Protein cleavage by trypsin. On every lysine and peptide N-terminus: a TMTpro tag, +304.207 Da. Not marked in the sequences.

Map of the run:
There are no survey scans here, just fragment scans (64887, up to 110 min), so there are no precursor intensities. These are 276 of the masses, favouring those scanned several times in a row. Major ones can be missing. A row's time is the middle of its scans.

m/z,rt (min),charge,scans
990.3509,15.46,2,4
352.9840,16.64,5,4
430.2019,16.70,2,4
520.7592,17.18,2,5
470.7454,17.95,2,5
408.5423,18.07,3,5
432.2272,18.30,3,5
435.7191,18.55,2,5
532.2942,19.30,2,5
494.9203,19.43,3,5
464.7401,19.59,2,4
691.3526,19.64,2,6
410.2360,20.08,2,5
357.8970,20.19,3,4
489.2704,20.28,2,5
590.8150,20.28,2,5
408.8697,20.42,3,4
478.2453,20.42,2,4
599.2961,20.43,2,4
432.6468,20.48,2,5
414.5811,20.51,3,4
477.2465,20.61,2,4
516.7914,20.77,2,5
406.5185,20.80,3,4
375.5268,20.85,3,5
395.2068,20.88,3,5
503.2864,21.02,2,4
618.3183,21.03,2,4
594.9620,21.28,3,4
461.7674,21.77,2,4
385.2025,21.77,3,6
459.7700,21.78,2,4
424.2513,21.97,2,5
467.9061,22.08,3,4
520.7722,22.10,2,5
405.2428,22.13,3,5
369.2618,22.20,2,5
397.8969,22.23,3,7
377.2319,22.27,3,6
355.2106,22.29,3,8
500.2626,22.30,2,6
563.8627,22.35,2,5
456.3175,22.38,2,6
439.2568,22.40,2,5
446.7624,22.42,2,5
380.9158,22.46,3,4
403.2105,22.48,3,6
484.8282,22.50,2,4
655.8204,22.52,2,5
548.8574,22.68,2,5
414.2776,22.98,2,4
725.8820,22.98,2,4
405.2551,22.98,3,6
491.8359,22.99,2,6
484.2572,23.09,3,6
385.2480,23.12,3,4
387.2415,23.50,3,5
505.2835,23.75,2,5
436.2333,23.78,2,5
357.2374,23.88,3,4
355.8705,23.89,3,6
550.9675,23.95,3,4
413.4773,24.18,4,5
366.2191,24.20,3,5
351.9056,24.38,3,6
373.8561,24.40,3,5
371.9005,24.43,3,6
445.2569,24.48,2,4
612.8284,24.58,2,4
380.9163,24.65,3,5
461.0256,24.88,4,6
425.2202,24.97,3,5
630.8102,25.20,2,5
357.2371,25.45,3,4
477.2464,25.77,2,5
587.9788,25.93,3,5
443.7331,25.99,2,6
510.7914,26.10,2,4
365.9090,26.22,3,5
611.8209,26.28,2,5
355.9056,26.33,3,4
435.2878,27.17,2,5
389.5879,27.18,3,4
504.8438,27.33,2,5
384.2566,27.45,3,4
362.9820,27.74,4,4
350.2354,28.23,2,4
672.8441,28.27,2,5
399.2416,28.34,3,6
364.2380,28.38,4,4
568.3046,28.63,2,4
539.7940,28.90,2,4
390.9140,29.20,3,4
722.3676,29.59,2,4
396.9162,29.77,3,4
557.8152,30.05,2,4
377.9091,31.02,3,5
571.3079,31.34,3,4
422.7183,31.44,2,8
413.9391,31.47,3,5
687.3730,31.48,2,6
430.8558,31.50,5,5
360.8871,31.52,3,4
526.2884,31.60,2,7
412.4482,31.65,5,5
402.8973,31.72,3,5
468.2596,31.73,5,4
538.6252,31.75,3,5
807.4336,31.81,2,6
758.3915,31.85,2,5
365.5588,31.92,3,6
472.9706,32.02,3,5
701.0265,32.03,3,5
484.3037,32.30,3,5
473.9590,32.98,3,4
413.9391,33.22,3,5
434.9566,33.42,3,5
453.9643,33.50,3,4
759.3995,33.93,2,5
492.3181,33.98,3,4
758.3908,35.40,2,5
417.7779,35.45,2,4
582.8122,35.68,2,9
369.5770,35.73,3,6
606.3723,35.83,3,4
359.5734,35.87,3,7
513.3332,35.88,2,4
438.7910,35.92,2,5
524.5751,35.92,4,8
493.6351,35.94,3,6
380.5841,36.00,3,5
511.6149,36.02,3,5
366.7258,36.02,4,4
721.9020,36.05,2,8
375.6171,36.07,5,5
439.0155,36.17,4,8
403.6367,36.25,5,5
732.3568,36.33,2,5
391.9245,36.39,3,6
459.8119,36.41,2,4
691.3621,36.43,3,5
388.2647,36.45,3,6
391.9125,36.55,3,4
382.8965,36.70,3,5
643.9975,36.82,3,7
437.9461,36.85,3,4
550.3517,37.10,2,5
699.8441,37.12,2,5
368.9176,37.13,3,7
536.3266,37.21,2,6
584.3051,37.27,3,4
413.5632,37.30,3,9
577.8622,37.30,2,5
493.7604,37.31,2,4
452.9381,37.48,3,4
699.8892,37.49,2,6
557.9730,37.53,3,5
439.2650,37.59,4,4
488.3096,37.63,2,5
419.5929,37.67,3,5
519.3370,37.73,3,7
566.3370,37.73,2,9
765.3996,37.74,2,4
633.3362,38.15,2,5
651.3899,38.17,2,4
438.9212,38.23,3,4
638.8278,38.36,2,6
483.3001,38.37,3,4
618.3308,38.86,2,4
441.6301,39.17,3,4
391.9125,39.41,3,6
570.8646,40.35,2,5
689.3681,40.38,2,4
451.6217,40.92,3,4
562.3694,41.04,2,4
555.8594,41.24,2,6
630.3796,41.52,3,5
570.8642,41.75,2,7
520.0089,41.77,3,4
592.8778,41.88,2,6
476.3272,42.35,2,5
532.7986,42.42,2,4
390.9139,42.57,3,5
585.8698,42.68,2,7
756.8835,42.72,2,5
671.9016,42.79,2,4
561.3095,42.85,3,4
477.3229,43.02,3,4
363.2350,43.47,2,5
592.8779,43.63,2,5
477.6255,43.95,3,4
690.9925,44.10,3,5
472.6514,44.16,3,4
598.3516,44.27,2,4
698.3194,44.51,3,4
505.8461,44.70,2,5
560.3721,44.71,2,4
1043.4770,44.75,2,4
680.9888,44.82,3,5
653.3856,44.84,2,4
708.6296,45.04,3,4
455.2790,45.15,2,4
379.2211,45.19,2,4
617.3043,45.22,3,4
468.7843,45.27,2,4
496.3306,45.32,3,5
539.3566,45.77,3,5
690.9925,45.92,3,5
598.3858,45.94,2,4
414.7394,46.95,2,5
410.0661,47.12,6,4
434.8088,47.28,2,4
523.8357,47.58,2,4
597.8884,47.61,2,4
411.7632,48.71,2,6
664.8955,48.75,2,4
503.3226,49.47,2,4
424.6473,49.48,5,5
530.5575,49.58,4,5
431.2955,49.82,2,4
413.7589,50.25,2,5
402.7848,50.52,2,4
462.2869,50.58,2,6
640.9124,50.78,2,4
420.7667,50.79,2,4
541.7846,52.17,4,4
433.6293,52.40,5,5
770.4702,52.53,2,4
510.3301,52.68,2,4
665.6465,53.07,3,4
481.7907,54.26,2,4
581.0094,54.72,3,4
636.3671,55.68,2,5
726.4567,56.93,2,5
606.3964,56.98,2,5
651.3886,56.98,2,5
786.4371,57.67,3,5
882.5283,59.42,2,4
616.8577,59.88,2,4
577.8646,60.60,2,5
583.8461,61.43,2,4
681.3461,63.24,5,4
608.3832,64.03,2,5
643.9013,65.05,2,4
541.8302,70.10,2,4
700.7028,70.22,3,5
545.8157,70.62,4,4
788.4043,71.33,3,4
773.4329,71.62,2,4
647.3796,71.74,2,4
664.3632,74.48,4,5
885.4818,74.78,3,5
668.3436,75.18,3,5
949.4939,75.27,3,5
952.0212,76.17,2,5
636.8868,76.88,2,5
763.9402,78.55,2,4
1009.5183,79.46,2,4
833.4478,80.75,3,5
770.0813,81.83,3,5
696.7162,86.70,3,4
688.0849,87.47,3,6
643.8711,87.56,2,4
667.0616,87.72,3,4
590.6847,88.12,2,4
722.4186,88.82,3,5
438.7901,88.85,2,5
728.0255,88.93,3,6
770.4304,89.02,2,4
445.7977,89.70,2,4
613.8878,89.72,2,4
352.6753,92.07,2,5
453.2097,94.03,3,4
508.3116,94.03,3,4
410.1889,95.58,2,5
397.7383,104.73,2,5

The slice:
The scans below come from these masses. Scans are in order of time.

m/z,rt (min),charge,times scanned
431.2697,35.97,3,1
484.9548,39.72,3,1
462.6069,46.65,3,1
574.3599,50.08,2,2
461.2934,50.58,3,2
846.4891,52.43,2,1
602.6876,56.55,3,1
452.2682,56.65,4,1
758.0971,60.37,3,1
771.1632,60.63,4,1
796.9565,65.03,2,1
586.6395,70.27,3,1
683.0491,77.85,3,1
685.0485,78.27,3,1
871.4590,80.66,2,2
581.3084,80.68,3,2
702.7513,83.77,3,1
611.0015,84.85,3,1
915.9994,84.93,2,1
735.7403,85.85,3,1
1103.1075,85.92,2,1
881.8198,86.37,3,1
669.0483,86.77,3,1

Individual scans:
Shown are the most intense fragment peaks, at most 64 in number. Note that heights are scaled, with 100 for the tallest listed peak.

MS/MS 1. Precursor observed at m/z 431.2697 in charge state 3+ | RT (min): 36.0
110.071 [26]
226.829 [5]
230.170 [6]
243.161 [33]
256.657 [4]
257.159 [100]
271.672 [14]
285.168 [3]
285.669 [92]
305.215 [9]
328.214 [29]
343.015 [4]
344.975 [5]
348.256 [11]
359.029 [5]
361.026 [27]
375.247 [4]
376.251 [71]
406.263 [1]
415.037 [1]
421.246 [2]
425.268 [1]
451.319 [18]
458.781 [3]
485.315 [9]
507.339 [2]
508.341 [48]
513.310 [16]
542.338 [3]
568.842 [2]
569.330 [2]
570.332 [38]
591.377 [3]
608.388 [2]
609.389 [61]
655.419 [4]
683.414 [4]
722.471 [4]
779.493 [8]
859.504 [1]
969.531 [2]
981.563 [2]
Best hit: AHGITGK
Probability: 0.99
Close rivals: -
Peak labels: {"110.07": "Imm-H", "257.16": "b2++", "285.67": "b3++", "305.22": "tag ion", "348.26": "a1", "376.25": "b1", "421.25": "b6++", "425.27": "parent-H2O+++", "451.32": "y1", "458.78": "y6++", "485.32": "a2", "508.34": "y2", "513.31": "b2", "542.34": "a3", "570.33": "b3", "591.38": "y3-H2O", "609.39": "y3", "655.42": "a4", "683.41": "b4", "722.47": "y4", "779.49": "y5"}

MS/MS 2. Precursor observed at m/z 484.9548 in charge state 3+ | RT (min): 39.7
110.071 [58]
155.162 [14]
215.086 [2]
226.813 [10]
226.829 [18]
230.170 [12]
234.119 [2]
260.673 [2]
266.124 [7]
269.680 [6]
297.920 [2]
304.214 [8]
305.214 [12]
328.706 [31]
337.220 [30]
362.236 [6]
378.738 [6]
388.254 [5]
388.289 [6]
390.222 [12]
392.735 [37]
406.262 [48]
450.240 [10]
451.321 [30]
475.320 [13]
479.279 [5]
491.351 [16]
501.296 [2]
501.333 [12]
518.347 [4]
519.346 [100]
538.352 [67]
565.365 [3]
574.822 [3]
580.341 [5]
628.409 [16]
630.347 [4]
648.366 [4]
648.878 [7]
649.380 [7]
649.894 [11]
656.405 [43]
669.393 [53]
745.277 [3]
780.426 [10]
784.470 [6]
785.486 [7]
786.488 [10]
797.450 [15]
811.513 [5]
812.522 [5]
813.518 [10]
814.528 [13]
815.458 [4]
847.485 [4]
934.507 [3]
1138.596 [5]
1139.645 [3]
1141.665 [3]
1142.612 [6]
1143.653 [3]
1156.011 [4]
Best hit: TIHQMSK
Probability: 0.99
Close rivals: -
Peak labels: {"110.07": "Imm-H", "260.67": "y2-H2O++", "266.12": "int. HQ", "269.68": "y2++", "305.21": "tag ion", "328.71": "b3++", "390.22": "y4-H2O++", "392.74": "b4++", "406.26": "b1", "451.32": "y1", "479.28": "parent-NH3+++", "491.35": "a2", "501.33": "b2-H2O", "519.35": "b2", "538.35": "y2", "628.41": "a3", "656.41": "b3", "669.39": "y3", "780.43": "y4-NH3", "784.47": "b4", "797.45": "y4", "934.51": "y5"}

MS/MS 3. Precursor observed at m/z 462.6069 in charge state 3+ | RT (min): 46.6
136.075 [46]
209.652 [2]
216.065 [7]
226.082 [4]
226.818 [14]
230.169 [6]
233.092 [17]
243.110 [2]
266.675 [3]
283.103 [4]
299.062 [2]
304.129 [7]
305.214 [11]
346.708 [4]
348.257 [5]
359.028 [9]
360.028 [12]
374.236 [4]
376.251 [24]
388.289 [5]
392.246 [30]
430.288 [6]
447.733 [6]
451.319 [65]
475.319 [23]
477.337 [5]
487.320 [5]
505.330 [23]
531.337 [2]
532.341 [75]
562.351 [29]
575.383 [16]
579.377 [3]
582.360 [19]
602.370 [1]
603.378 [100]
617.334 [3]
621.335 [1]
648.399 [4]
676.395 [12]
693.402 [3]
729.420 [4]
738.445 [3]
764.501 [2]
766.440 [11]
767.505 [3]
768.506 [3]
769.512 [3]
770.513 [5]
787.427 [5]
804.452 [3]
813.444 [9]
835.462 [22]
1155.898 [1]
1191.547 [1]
Best hit: SIGNQMK
Probability: 0.99
Close rivals: -
Peak labels: {"305.21": "tag ion", "392.25": "b1", "451.32": "y1", "477.34": "a2", "487.32": "b2-H2O", "505.33": "b2", "562.35": "b3", "582.36": "y2", "648.40": "a4", "676.40": "b4", "693.40": "parent++", "787.43": "b5-NH3", "804.45": "b5"}

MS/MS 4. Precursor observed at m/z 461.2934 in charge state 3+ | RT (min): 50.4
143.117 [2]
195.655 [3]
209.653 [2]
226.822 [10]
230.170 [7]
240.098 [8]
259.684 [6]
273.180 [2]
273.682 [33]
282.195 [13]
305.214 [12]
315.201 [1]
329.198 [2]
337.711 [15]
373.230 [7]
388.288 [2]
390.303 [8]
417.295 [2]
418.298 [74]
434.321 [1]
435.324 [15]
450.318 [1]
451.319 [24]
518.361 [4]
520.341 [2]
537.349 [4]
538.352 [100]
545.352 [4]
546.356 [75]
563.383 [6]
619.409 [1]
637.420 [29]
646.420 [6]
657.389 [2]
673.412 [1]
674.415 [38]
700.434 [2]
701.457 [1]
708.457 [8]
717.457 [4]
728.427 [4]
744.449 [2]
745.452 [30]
Best hit: LQQAVSK
Probability: 0.99
Close rivals: -
Peak labels: {"305.21": "tag ion", "390.30": "a1", "418.30": "b1", "451.32": "y1", "518.36": "a2", "520.34": "y2-H2O", "538.35": "y2", "546.36": "b2", "619.41": "y3-H2O", "637.42": "y3", "646.42": "a3", "657.39": "b3-NH3", "674.42": "b3", "708.46": "y4", "717.46": "a4", "728.43": "b4-NH3", "745.45": "b4"}

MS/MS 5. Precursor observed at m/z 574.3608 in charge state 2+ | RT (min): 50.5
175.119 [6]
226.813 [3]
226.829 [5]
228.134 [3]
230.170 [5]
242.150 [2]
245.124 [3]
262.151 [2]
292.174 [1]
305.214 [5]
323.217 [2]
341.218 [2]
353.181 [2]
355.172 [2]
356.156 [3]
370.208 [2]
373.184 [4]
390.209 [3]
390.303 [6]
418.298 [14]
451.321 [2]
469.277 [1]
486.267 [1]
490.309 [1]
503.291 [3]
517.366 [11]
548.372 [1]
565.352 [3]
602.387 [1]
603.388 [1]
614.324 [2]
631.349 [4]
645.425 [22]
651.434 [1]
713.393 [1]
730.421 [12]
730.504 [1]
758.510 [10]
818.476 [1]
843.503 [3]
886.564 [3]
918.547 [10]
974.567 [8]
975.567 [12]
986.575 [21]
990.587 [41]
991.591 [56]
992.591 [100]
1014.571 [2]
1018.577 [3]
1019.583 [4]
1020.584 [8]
Best hit: IVQIQSR
Probability: 0.99
Close rivals: -
Peak labels: {"175.12": "y1", "245.12": "y2-NH3", "262.15": "y2", "305.21": "tag ion", "341.22": "int. VQI", "370.21": "int. QIQ", "373.18": "y3-NH3", "390.21": "y3", "390.30": "a1", "418.30": "b1", "469.28": "int. VQIQ", "486.27": "y4-NH3", "503.29": "y4", "517.37": "b2", "565.35": "parent-H2O++", "614.32": "y5-NH3", "631.35": "y5", "645.43": "b3", "713.39": "y6-NH3", "730.42": "y6", "758.51": "b4", "886.56": "b5"}

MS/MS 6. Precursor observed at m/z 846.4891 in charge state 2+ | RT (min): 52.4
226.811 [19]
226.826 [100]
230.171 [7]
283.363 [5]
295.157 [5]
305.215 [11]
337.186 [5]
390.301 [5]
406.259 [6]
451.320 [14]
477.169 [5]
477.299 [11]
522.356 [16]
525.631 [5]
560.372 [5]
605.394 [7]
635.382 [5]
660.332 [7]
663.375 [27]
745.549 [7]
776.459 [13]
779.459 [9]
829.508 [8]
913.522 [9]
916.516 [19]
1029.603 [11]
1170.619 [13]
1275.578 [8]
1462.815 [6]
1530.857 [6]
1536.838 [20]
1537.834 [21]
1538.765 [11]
Best hit: TAWIHEQAK
Probability: 0.99
Close rivals: -
Peak labels: {"305.22": "tag ion", "406.26": "b1", "451.32": "y1", "477.30": "b2", "522.36": "y2", "635.38": "a3", "663.38": "b3", "776.46": "b4", "779.46": "y4", "913.52": "b5", "916.52": "y5", "1029.60": "y6", "1170.62": "b7"}

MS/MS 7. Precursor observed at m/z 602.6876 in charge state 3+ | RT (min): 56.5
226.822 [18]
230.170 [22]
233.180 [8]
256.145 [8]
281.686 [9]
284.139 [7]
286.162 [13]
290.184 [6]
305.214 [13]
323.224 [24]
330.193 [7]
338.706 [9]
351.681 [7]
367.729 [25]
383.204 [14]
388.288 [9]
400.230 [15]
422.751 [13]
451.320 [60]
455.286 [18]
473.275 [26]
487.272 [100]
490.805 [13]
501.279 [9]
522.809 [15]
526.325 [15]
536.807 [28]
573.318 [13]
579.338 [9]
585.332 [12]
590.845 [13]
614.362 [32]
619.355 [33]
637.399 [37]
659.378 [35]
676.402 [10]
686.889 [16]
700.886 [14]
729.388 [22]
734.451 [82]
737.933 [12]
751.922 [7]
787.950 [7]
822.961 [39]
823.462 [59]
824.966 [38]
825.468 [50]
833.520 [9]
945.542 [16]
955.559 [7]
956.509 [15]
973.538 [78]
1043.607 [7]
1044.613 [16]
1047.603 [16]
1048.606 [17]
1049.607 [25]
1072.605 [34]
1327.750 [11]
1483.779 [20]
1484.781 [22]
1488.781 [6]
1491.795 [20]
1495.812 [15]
Best hit: TRNPAEVPWK
Probability: 0.99
Close rivals: -
Peak labels: {"256.15": "int. PW-CO", "281.69": "b2++", "284.14": "int. PW", "305.21": "tag ion", "330.19": "b3-NH3++", "338.71": "b3++", "367.73": "y3++", "422.75": "b5++", "451.32": "y1", "473.28": "y5-NH3++", "487.27": "b6++", "536.81": "b7++", "585.33": "b8++", "637.40": "y2", "659.38": "b3-NH3", "676.40": "b3", "734.45": "y3", "833.52": "y4", "945.54": "y5-NH3", "956.51": "b6-NH3", "973.54": "b6", "1044.61": "a7", "1072.61": "b7"}

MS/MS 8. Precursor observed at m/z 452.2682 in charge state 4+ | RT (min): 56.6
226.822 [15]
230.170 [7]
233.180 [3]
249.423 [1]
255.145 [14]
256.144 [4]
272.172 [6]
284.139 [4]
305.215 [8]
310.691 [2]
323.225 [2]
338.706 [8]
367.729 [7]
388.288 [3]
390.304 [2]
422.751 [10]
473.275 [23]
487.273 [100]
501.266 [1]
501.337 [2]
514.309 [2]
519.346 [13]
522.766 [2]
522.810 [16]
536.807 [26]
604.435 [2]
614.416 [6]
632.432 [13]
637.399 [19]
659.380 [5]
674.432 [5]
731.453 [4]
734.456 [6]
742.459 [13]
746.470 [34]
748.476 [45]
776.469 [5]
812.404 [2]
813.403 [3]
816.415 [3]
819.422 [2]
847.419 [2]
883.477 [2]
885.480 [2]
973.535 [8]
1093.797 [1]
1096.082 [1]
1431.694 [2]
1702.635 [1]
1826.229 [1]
Same neutral mass as scan 7, at another charge and at about the same time. Shared peaks include that scan's b3++, b5++, b6, b6++, b7++, y2, y3 and y3++.
Best hit: TRNPAEVPWK
Probability: 0.98
Close rivals: -
Peak labels: {"256.14": "int. PW-CO", "284.14": "int. PW", "305.22": "tag ion", "310.69": "y2-NH3++", "338.71": "b3++", "367.73": "y3++", "422.75": "b5++", "473.28": "y5-NH3++", "487.27": "b6++", "536.81": "b7++", "637.40": "y2", "659.38": "b3-NH3", "734.46": "y3", "973.54": "b6"}

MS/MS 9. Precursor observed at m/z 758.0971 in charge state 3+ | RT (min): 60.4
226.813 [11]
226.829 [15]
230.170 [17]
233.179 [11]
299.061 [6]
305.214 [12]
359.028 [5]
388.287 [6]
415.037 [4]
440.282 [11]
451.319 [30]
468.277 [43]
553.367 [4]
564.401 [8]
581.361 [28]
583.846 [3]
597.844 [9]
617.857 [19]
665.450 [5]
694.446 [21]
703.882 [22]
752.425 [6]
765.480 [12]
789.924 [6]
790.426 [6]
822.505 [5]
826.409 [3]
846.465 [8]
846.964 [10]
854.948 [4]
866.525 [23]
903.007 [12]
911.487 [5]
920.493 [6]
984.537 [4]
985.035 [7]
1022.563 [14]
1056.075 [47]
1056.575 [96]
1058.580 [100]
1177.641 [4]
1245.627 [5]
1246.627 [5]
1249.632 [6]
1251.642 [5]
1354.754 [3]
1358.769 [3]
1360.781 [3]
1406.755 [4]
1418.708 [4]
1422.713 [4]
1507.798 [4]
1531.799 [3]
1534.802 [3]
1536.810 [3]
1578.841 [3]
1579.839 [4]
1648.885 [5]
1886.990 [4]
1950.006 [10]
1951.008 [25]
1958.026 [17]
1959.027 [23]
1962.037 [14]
Best hit: YIIAGTDRPDSNTLK
Probability: 0.99
Close rivals: -
Peak labels: {"305.21": "tag ion", "440.28": "a1", "451.32": "y1", "468.28": "b1", "553.37": "a2", "564.40": "y2", "581.36": "b2", "597.84": "b8++", "617.86": "y8++", "665.45": "y3", "694.45": "b3", "703.88": "b10++", "752.43": "parent-NH3+++", "765.48": "b4", "789.92": "y12++", "790.43": "y12++ 13C", "822.51": "b5", "846.47": "y13++", "846.96": "y13++ 13C", "854.95": "b13++", "866.53": "y5", "903.01": "y14++", "911.49": "b14++", "1406.76": "b10", "1507.80": "y11", "1578.84": "y12", "1579.84": "y12 13C"}

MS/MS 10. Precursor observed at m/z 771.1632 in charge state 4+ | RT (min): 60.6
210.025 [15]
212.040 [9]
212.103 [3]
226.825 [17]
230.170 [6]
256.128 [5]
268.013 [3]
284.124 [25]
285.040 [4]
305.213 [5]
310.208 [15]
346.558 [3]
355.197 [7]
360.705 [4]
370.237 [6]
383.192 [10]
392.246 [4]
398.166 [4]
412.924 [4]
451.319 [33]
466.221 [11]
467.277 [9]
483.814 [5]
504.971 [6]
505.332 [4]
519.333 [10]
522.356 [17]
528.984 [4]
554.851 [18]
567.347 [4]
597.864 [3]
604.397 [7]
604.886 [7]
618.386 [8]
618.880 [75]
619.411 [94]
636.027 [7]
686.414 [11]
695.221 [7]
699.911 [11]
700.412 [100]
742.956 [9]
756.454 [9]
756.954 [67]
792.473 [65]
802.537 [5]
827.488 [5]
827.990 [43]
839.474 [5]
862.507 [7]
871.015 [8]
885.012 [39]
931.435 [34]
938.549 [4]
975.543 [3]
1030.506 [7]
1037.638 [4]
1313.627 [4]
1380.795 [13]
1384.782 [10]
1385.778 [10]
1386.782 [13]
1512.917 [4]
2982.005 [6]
Best hit: unassigned

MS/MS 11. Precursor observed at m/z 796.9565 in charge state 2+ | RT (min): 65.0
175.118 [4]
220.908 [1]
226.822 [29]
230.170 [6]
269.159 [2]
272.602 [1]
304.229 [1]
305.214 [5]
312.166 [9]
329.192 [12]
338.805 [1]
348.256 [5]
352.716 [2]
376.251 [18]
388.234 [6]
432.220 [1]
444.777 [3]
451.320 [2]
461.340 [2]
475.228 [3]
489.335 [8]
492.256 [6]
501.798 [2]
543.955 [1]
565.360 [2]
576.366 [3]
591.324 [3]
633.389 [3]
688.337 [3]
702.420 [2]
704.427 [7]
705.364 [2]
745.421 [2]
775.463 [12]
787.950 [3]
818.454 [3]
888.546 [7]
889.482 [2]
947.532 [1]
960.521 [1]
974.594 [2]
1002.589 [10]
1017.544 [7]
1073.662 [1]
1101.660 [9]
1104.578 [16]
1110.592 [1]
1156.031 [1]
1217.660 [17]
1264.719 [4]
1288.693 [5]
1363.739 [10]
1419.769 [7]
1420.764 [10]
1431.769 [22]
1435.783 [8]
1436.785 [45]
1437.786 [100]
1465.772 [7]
Best hit: ALSGAALNVYPGR
Probability: 0.99
Close rivals: -
Peak labels: {"175.12": "y1", "305.21": "tag ion", "312.17": "y3-NH3", "329.19": "y3", "348.26": "a1", "376.25": "b1", "461.34": "a2", "475.23": "y4-NH3", "489.34": "b2", "492.26": "y4", "576.37": "b3", "591.32": "y5", "633.39": "b4", "688.34": "y6-NH3", "704.43": "b5", "705.36": "y6", "775.46": "b6", "787.95": "parent-H2O++", "818.45": "y7", "888.55": "b7", "889.48": "y8", "960.52": "y9", "974.59": "a8", "1002.59": "b8", "1017.54": "y10", "1073.66": "a9", "1101.66": "b9", "1104.58": "y11", "1217.66": "y12", "1264.72": "b10"}

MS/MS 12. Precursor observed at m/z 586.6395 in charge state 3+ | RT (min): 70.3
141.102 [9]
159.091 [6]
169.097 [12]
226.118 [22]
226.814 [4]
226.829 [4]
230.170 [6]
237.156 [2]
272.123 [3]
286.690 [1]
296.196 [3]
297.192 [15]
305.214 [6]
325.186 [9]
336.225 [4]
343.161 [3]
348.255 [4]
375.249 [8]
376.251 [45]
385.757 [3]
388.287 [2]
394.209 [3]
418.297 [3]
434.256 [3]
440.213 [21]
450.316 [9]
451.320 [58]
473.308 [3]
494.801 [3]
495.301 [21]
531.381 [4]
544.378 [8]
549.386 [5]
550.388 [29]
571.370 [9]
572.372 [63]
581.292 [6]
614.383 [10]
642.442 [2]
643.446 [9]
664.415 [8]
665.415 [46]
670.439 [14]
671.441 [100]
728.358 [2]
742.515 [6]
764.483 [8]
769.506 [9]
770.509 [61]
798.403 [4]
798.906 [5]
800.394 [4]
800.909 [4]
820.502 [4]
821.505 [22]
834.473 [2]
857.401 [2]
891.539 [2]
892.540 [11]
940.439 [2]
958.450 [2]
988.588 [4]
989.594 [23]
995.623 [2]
Best hit: EM(+15.99)FETWYK
Probability: 0.90
Close rivals: -
Peak labels: {"159.09": "Imm-W", "305.21": "tag ion", "434.26": "b1", "451.32": "y1", "581.29": "b2", "614.38": "y2", "728.36": "b3", "857.40": "b4", "940.44": "b5-H2O", "958.45": "b5"}
Probably mixed in: APVVVPAGVDVK [z=3] - y2 550.39, b3 572.37, y3 665.42, b4 671.44, y4 764.48, b5 770.51, y5 821.51, y6 892.54, y7 989.59, b8 995.62

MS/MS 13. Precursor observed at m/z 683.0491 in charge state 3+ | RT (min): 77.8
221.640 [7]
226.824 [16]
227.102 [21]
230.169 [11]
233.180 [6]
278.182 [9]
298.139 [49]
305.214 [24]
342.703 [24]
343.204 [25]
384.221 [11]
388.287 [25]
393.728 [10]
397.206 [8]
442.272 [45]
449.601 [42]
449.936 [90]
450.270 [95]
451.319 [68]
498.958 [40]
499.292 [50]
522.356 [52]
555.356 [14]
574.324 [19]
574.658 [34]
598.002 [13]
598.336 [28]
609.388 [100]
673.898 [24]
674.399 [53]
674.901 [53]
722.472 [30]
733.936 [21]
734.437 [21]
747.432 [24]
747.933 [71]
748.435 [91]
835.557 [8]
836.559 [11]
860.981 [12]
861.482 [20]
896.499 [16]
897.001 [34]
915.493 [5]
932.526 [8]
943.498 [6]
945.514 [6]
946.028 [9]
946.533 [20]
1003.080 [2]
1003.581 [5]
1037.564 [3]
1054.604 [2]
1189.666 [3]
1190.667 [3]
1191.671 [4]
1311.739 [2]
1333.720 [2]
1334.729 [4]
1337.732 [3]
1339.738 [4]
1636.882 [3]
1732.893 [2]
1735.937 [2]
Best hit: not identified

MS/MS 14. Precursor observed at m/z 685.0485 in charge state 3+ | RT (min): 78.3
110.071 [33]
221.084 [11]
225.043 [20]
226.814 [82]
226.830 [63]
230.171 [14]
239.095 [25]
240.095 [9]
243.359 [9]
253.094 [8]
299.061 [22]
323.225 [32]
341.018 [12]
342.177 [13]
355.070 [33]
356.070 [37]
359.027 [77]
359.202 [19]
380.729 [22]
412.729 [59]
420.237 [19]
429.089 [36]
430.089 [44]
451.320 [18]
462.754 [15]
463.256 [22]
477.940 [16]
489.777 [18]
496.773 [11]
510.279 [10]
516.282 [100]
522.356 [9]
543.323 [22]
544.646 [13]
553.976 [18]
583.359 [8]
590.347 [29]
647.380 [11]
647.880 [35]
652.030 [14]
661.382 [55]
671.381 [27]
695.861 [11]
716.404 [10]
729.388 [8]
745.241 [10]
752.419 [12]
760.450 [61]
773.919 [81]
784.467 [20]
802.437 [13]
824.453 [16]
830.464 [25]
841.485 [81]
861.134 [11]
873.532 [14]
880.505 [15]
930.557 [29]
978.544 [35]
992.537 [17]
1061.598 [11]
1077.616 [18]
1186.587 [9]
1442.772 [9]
Best hit: N(+0.98)GLAVLGMPAPEKM(+15.99)
Probability: 0.95
Close rivals: N(+0.98)GLAVLGMPAP(+15.99)EKM (0.05)
The fragments leave the site open.
Peak labels for the leading candidate: {"380.73": "y4-CH4SO++", "412.73": "y4++", "420.24": "b1", "496.77": "y6++", "590.35": "b3", "661.38": "b4", "760.45": "b5", "824.45": "y4", "873.53": "b6", "930.56": "b7", "992.54": "y6", "1061.60": "b8"}

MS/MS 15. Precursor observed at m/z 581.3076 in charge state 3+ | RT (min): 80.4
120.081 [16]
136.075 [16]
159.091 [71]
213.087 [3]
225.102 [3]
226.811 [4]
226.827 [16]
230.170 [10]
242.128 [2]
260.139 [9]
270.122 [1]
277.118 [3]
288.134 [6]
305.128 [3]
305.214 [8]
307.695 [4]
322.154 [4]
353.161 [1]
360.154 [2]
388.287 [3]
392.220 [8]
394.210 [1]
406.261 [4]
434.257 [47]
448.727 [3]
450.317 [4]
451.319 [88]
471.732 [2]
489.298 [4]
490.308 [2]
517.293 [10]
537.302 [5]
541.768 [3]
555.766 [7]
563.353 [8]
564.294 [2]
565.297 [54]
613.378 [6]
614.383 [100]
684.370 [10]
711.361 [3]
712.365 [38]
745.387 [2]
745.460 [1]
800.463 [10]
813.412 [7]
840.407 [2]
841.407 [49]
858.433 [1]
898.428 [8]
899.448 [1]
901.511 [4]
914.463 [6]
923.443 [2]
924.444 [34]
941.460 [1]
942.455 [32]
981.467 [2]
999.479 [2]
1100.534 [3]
Against scan 12, this peptide measures about 16.00 Da lighter. Recurring here: scan 12's b1, y1 and y2. Moved by the same mass: that scan's b2 to 565.30, b3 to 712.37, b4 to 841.41, b5 to 942.46.
Best hit: EMFETWYK
Probability: 0.99
Close rivals: -
Peak labels: {"120.08": "Imm-F", "136.08": "Imm-Y", "159.09": "Imm-W", "260.14": "int. TW-CO", "270.12": "int. TW-H2O", "277.12": "int. FE", "288.13": "int. TW", "305.21": "tag ion", "307.70": "y2++", "392.22": "y3-NH3++", "406.26": "a1", "434.26": "b1", "451.32": "y1", "537.30": "a2", "565.30": "b2", "614.38": "y2", "684.37": "a3", "712.37": "b3", "800.46": "y3", "813.41": "a4", "841.41": "b4", "901.51": "y4", "914.46": "a5", "924.44": "b5-H2O", "942.46": "b5"}

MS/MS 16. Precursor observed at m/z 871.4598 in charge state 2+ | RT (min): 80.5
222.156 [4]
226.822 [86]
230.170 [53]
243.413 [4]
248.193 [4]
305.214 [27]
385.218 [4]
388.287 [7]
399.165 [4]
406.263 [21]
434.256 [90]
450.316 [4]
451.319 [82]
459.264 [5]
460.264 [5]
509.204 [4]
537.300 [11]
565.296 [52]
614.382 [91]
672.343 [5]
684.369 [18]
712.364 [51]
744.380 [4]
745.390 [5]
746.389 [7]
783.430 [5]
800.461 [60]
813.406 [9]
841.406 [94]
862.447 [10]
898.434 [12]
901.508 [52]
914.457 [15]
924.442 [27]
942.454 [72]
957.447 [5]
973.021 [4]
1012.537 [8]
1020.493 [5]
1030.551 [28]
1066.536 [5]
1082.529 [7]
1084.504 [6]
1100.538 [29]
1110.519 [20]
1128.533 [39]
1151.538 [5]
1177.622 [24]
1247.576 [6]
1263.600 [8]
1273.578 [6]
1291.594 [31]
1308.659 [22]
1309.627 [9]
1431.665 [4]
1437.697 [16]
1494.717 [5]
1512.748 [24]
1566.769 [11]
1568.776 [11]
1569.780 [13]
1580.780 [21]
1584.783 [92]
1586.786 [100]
The same neutral mass as scan 15, at another charge and at about the same time. Recurring here: that scan's b2, b3, b4, b5, y1, y2, y3 and y4.
Best hit: EMFETWYK
Probability: 0.99
Close rivals: -
Peak labels: {"305.21": "tag ion", "406.26": "a1", "434.26": "b1", "451.32": "y1", "509.20": "int. MFET", "537.30": "a2", "565.30": "b2", "614.38": "y2", "684.37": "a3", "712.36": "b3", "783.43": "y3-NH3", "800.46": "y3", "813.41": "a4", "841.41": "b4", "862.45": "parent-H2O++", "901.51": "y4", "914.46": "a5", "924.44": "b5-H2O", "942.45": "b5", "1012.54": "y5-H2O", "1030.55": "y5", "1100.54": "a6", "1110.52": "b6-H2O", "1128.53": "b6", "1177.62": "y6", "1263.60": "a7", "1273.58": "b7-H2O", "1291.59": "b7", "1308.66": "y7"}

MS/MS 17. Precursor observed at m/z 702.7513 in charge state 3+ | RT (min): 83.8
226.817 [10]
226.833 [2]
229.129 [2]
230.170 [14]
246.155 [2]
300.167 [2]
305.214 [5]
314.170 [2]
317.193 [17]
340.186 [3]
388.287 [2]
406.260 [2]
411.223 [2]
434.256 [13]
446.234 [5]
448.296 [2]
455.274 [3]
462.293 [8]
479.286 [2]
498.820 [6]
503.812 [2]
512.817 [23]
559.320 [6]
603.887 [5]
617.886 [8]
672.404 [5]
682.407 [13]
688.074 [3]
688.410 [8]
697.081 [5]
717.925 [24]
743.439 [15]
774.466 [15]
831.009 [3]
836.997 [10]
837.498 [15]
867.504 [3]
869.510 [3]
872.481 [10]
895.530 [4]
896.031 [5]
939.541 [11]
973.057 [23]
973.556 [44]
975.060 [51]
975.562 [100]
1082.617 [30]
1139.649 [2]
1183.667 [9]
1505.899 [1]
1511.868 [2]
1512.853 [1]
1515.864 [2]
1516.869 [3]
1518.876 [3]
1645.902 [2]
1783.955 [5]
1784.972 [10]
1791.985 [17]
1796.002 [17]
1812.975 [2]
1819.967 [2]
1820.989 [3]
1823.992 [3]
Best hit: EGKTPIEAIIEAAR
Probability: 0.99
Close rivals: -
Peak labels: {"229.13": "y2-NH3", "246.16": "y2", "300.17": "y3-NH3", "305.21": "tag ion", "314.17": "int. IEA", "317.19": "y3", "340.19": "int. PIE", "406.26": "a1", "411.22": "int. PIEA", "434.26": "b1", "446.23": "y4", "462.29": "b3++", "503.81": "b4-H2O++", "512.82": "b4++", "559.32": "y5", "617.89": "b6++", "672.40": "y6", "682.41": "b7++", "697.08": "parent-NH3+++", "717.93": "b8++", "743.44": "y7", "774.47": "b9++", "831.01": "b10++", "837.00": "y13++", "837.50": "y13++ 13C", "872.48": "y8", "895.53": "b11++", "896.03": "b11++ 13C", "1082.62": "y10", "1183.67": "y11"}

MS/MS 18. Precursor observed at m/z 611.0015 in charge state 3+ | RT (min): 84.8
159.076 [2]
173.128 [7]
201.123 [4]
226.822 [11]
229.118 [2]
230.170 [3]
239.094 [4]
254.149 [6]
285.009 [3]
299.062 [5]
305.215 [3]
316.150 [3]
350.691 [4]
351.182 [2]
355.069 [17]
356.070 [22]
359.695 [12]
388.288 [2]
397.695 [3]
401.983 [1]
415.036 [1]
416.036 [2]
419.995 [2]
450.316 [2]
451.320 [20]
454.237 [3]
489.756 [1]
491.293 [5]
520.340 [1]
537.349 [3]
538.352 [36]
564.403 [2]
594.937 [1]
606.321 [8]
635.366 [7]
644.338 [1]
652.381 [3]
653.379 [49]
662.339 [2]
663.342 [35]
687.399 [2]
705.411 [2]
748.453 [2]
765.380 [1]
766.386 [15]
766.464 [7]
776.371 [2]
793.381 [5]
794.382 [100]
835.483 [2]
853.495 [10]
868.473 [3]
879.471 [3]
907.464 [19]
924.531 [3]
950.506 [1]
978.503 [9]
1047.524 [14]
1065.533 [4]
Best hit: WDGMLASLDSK
Probability: 0.99
Close rivals: -
Peak labels: {"159.08": "int. AS", "173.13": "int. SL-CO", "201.12": "int. SL", "229.12": "int. LD", "305.22": "tag ion", "316.15": "int. SLD", "451.32": "y1", "491.29": "b1", "520.34": "y2-H2O", "538.35": "y2", "606.32": "b2", "635.37": "y3-H2O", "653.38": "y3", "662.34": "y10-NH3++", "663.34": "b3", "748.45": "y4-H2O", "766.39": "a4", "766.46": "y4", "776.37": "b4-H2O", "794.38": "b4", "835.48": "y5-H2O", "853.50": "y5", "879.47": "a5", "907.46": "b5", "924.53": "y6", "950.51": "a6", "978.50": "b6", "1047.52": "b7-H2O", "1065.53": "b7"}

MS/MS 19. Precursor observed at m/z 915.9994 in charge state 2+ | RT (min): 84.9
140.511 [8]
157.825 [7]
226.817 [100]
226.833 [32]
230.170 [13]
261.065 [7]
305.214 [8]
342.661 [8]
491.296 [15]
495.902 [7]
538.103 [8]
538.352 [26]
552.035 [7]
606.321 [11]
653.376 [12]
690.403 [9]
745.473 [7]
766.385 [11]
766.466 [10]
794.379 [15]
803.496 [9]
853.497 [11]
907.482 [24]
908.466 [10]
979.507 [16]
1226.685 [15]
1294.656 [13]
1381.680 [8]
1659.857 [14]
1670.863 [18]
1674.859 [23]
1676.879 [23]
Same neutral mass as scan 18, at another charge and at about the same time. Shared peaks include that scan's b1, b2, b4, b5, y2, y3, y4 and y5.
Best hit: WDGMLASLDSK
Probability: 0.99
Close rivals: -
Peak labels: {"305.21": "tag ion", "491.30": "b1", "538.35": "y2", "606.32": "b2", "653.38": "y3", "766.39": "a4", "766.47": "y4", "794.38": "b4", "853.50": "y5", "907.48": "b5"}

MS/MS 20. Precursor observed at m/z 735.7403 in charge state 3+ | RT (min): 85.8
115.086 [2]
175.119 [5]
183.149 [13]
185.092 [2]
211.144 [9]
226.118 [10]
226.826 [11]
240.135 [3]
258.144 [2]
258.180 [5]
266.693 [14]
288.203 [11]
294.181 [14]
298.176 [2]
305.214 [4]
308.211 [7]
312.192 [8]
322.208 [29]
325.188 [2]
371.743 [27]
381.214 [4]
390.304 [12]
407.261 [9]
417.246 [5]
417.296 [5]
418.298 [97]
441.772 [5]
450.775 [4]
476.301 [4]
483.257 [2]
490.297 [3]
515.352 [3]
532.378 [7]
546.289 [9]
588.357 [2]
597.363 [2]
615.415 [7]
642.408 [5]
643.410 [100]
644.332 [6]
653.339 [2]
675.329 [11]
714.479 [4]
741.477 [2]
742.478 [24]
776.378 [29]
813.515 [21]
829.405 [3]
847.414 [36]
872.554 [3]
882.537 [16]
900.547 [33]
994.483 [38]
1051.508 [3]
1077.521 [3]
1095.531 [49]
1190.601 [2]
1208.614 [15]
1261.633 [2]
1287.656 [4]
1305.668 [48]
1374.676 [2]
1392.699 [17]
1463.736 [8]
Best hit: LPQVASPLTFATEEEIR
Probability: 0.99
Close rivals: -
Peak labels: {"175.12": "y1", "183.15": "int. PL-CO", "185.09": "int. SP", "211.14": "int. PL", "226.12": "int. PQ", "240.14": "int. VAS-H2O", "258.14": "int. VAS", "288.20": "y2", "294.18": "int. PLT-H2O", "298.18": "int. SPL", "305.21": "tag ion", "312.19": "int. PLT", "325.19": "int. PQV", "390.30": "a1", "417.25": "y3", "418.30": "b1", "483.26": "int. PQVAS", "515.35": "b2", "546.29": "y4", "615.42": "a3", "643.41": "b3", "644.33": "y11-H2O++", "653.34": "y11++", "675.33": "y5", "714.48": "a4", "742.48": "b4", "776.38": "y6", "813.52": "b5", "829.41": "y7-H2O", "847.41": "y7", "872.55": "a6", "882.54": "b6-H2O", "900.55": "b6", "994.48": "y8", "1077.52": "y9-H2O", "1095.53": "y9", "1190.60": "y10-H2O", "1208.61": "y10", "1287.66": "y11-H2O", "1305.67": "y11", "1392.70": "y12", "1463.74": "y13"}

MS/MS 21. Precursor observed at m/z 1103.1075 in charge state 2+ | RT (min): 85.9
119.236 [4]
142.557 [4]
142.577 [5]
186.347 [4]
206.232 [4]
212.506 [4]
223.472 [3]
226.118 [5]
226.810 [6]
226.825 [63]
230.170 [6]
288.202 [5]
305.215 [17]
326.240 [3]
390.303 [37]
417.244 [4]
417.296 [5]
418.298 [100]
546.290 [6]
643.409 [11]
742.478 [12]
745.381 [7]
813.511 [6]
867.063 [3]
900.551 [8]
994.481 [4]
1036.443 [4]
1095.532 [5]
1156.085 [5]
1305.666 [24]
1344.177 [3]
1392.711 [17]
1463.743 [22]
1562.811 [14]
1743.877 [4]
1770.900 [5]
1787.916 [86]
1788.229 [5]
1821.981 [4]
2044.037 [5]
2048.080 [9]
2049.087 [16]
Same neutral mass as scan 20, at another charge and at about the same time. Shared peaks include that scan's y2, y3, y4, y8, y9, y11, y12 and y13.
Best hit: LPQVASPLTFATEEEIR
Probability: 0.99
Close rivals: -
Peak labels: {"226.12": "int. PQ", "288.20": "y2", "305.22": "tag ion", "390.30": "a1", "417.24": "y3", "418.30": "b1", "546.29": "y4", "643.41": "b3", "742.48": "b4", "813.51": "b5", "900.55": "b6", "994.48": "y8", "1095.53": "y9", "1305.67": "y11", "1392.71": "y12", "1463.74": "y13", "1562.81": "y14", "1770.90": "y16-NH3", "1787.92": "y16"}

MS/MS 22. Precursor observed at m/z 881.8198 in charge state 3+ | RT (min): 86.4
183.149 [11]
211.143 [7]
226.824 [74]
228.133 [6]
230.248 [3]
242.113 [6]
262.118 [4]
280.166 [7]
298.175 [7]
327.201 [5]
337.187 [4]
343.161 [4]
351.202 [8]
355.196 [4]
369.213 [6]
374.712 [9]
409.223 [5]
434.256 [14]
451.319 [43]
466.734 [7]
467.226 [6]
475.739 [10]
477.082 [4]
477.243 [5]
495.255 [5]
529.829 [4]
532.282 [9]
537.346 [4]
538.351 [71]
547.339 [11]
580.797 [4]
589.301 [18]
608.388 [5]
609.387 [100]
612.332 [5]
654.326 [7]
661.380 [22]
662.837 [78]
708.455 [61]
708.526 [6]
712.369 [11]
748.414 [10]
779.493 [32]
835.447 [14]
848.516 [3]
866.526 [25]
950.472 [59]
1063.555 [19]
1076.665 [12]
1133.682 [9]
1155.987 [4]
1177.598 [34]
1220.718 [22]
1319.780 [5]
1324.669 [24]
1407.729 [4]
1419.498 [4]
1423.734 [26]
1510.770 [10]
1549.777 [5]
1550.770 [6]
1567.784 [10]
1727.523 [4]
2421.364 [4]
Best hit: ELNSSDLNFVSGPLSAVASK
Probability: 0.99
Close rivals: -
Peak labels: {"183.15": "int. PL-CO", "211.14": "int. PL", "228.13": "int. LN", "242.11": "int. SGP", "262.12": "int. NF", "280.17": "int. PLS-H2O", "298.18": "int. PLS", "343.16": "int. DLN", "355.20": "int. SGPL", "369.21": "int. PLSA", "434.26": "b1", "451.32": "y1", "529.83": "y8-H2O++", "538.35": "y2", "547.34": "b2", "609.39": "y3", "661.38": "b3", "708.46": "y4", "748.41": "b4", "779.49": "y5", "835.45": "b5", "848.52": "y6-H2O", "866.53": "y6", "950.47": "b6", "1063.56": "b7", "1076.67": "y8", "1133.68": "y9", "1177.60": "b8", "1220.72": "y10", "1319.78": "y11", "1324.67": "b9", "1423.73": "b10", "1510.77": "b11", "1549.78": "b12-H2O", "1550.77": "b12-NH3", "1567.78": "b12"}

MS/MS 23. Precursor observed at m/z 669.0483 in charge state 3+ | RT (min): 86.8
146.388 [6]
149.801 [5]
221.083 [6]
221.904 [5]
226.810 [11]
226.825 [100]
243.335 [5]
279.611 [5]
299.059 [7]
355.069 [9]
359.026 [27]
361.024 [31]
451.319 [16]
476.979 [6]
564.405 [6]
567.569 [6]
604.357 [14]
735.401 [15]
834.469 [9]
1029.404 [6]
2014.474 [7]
Best hit: EGIMVFEPAYLK
Probability: 0.90
Close rivals: -
Peak labels: {"451.32": "y1", "564.41": "y2", "604.36": "b3", "735.40": "b4", "834.47": "b5"}

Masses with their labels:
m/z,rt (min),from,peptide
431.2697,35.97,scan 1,AHGITGK
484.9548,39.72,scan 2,TIHQMSK
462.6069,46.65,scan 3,SIGNQMK
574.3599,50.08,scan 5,IVQIQSR
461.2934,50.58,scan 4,LQQAVSK
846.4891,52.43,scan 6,TAWIHEQAK
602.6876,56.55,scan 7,TRNPAEVPWK
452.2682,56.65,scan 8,TRNPAEVPWK
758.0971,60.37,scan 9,YIIAGTDRPDSNTLK
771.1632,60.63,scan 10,unassigned
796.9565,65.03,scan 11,ALSGAALNVYPGR
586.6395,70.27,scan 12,EM(+15.99)FETWYK
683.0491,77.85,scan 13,unassigned
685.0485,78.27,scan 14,N(+0.98)GLAVLGMPAPEKM(+15.99) (site uncertain)
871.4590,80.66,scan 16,EMFETWYK
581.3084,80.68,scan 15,EMFETWYK
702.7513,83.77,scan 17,EGKTPIEAIIEAAR
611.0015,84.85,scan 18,WDGMLASLDSK
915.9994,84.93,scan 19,WDGMLASLDSK
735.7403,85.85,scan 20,LPQVASPLTFATEEEIR
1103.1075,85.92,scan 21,LPQVASPLTFATEEEIR
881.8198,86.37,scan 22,ELNSSDLNFVSGPLSAVASK
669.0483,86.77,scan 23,EGIMVFEPAYLK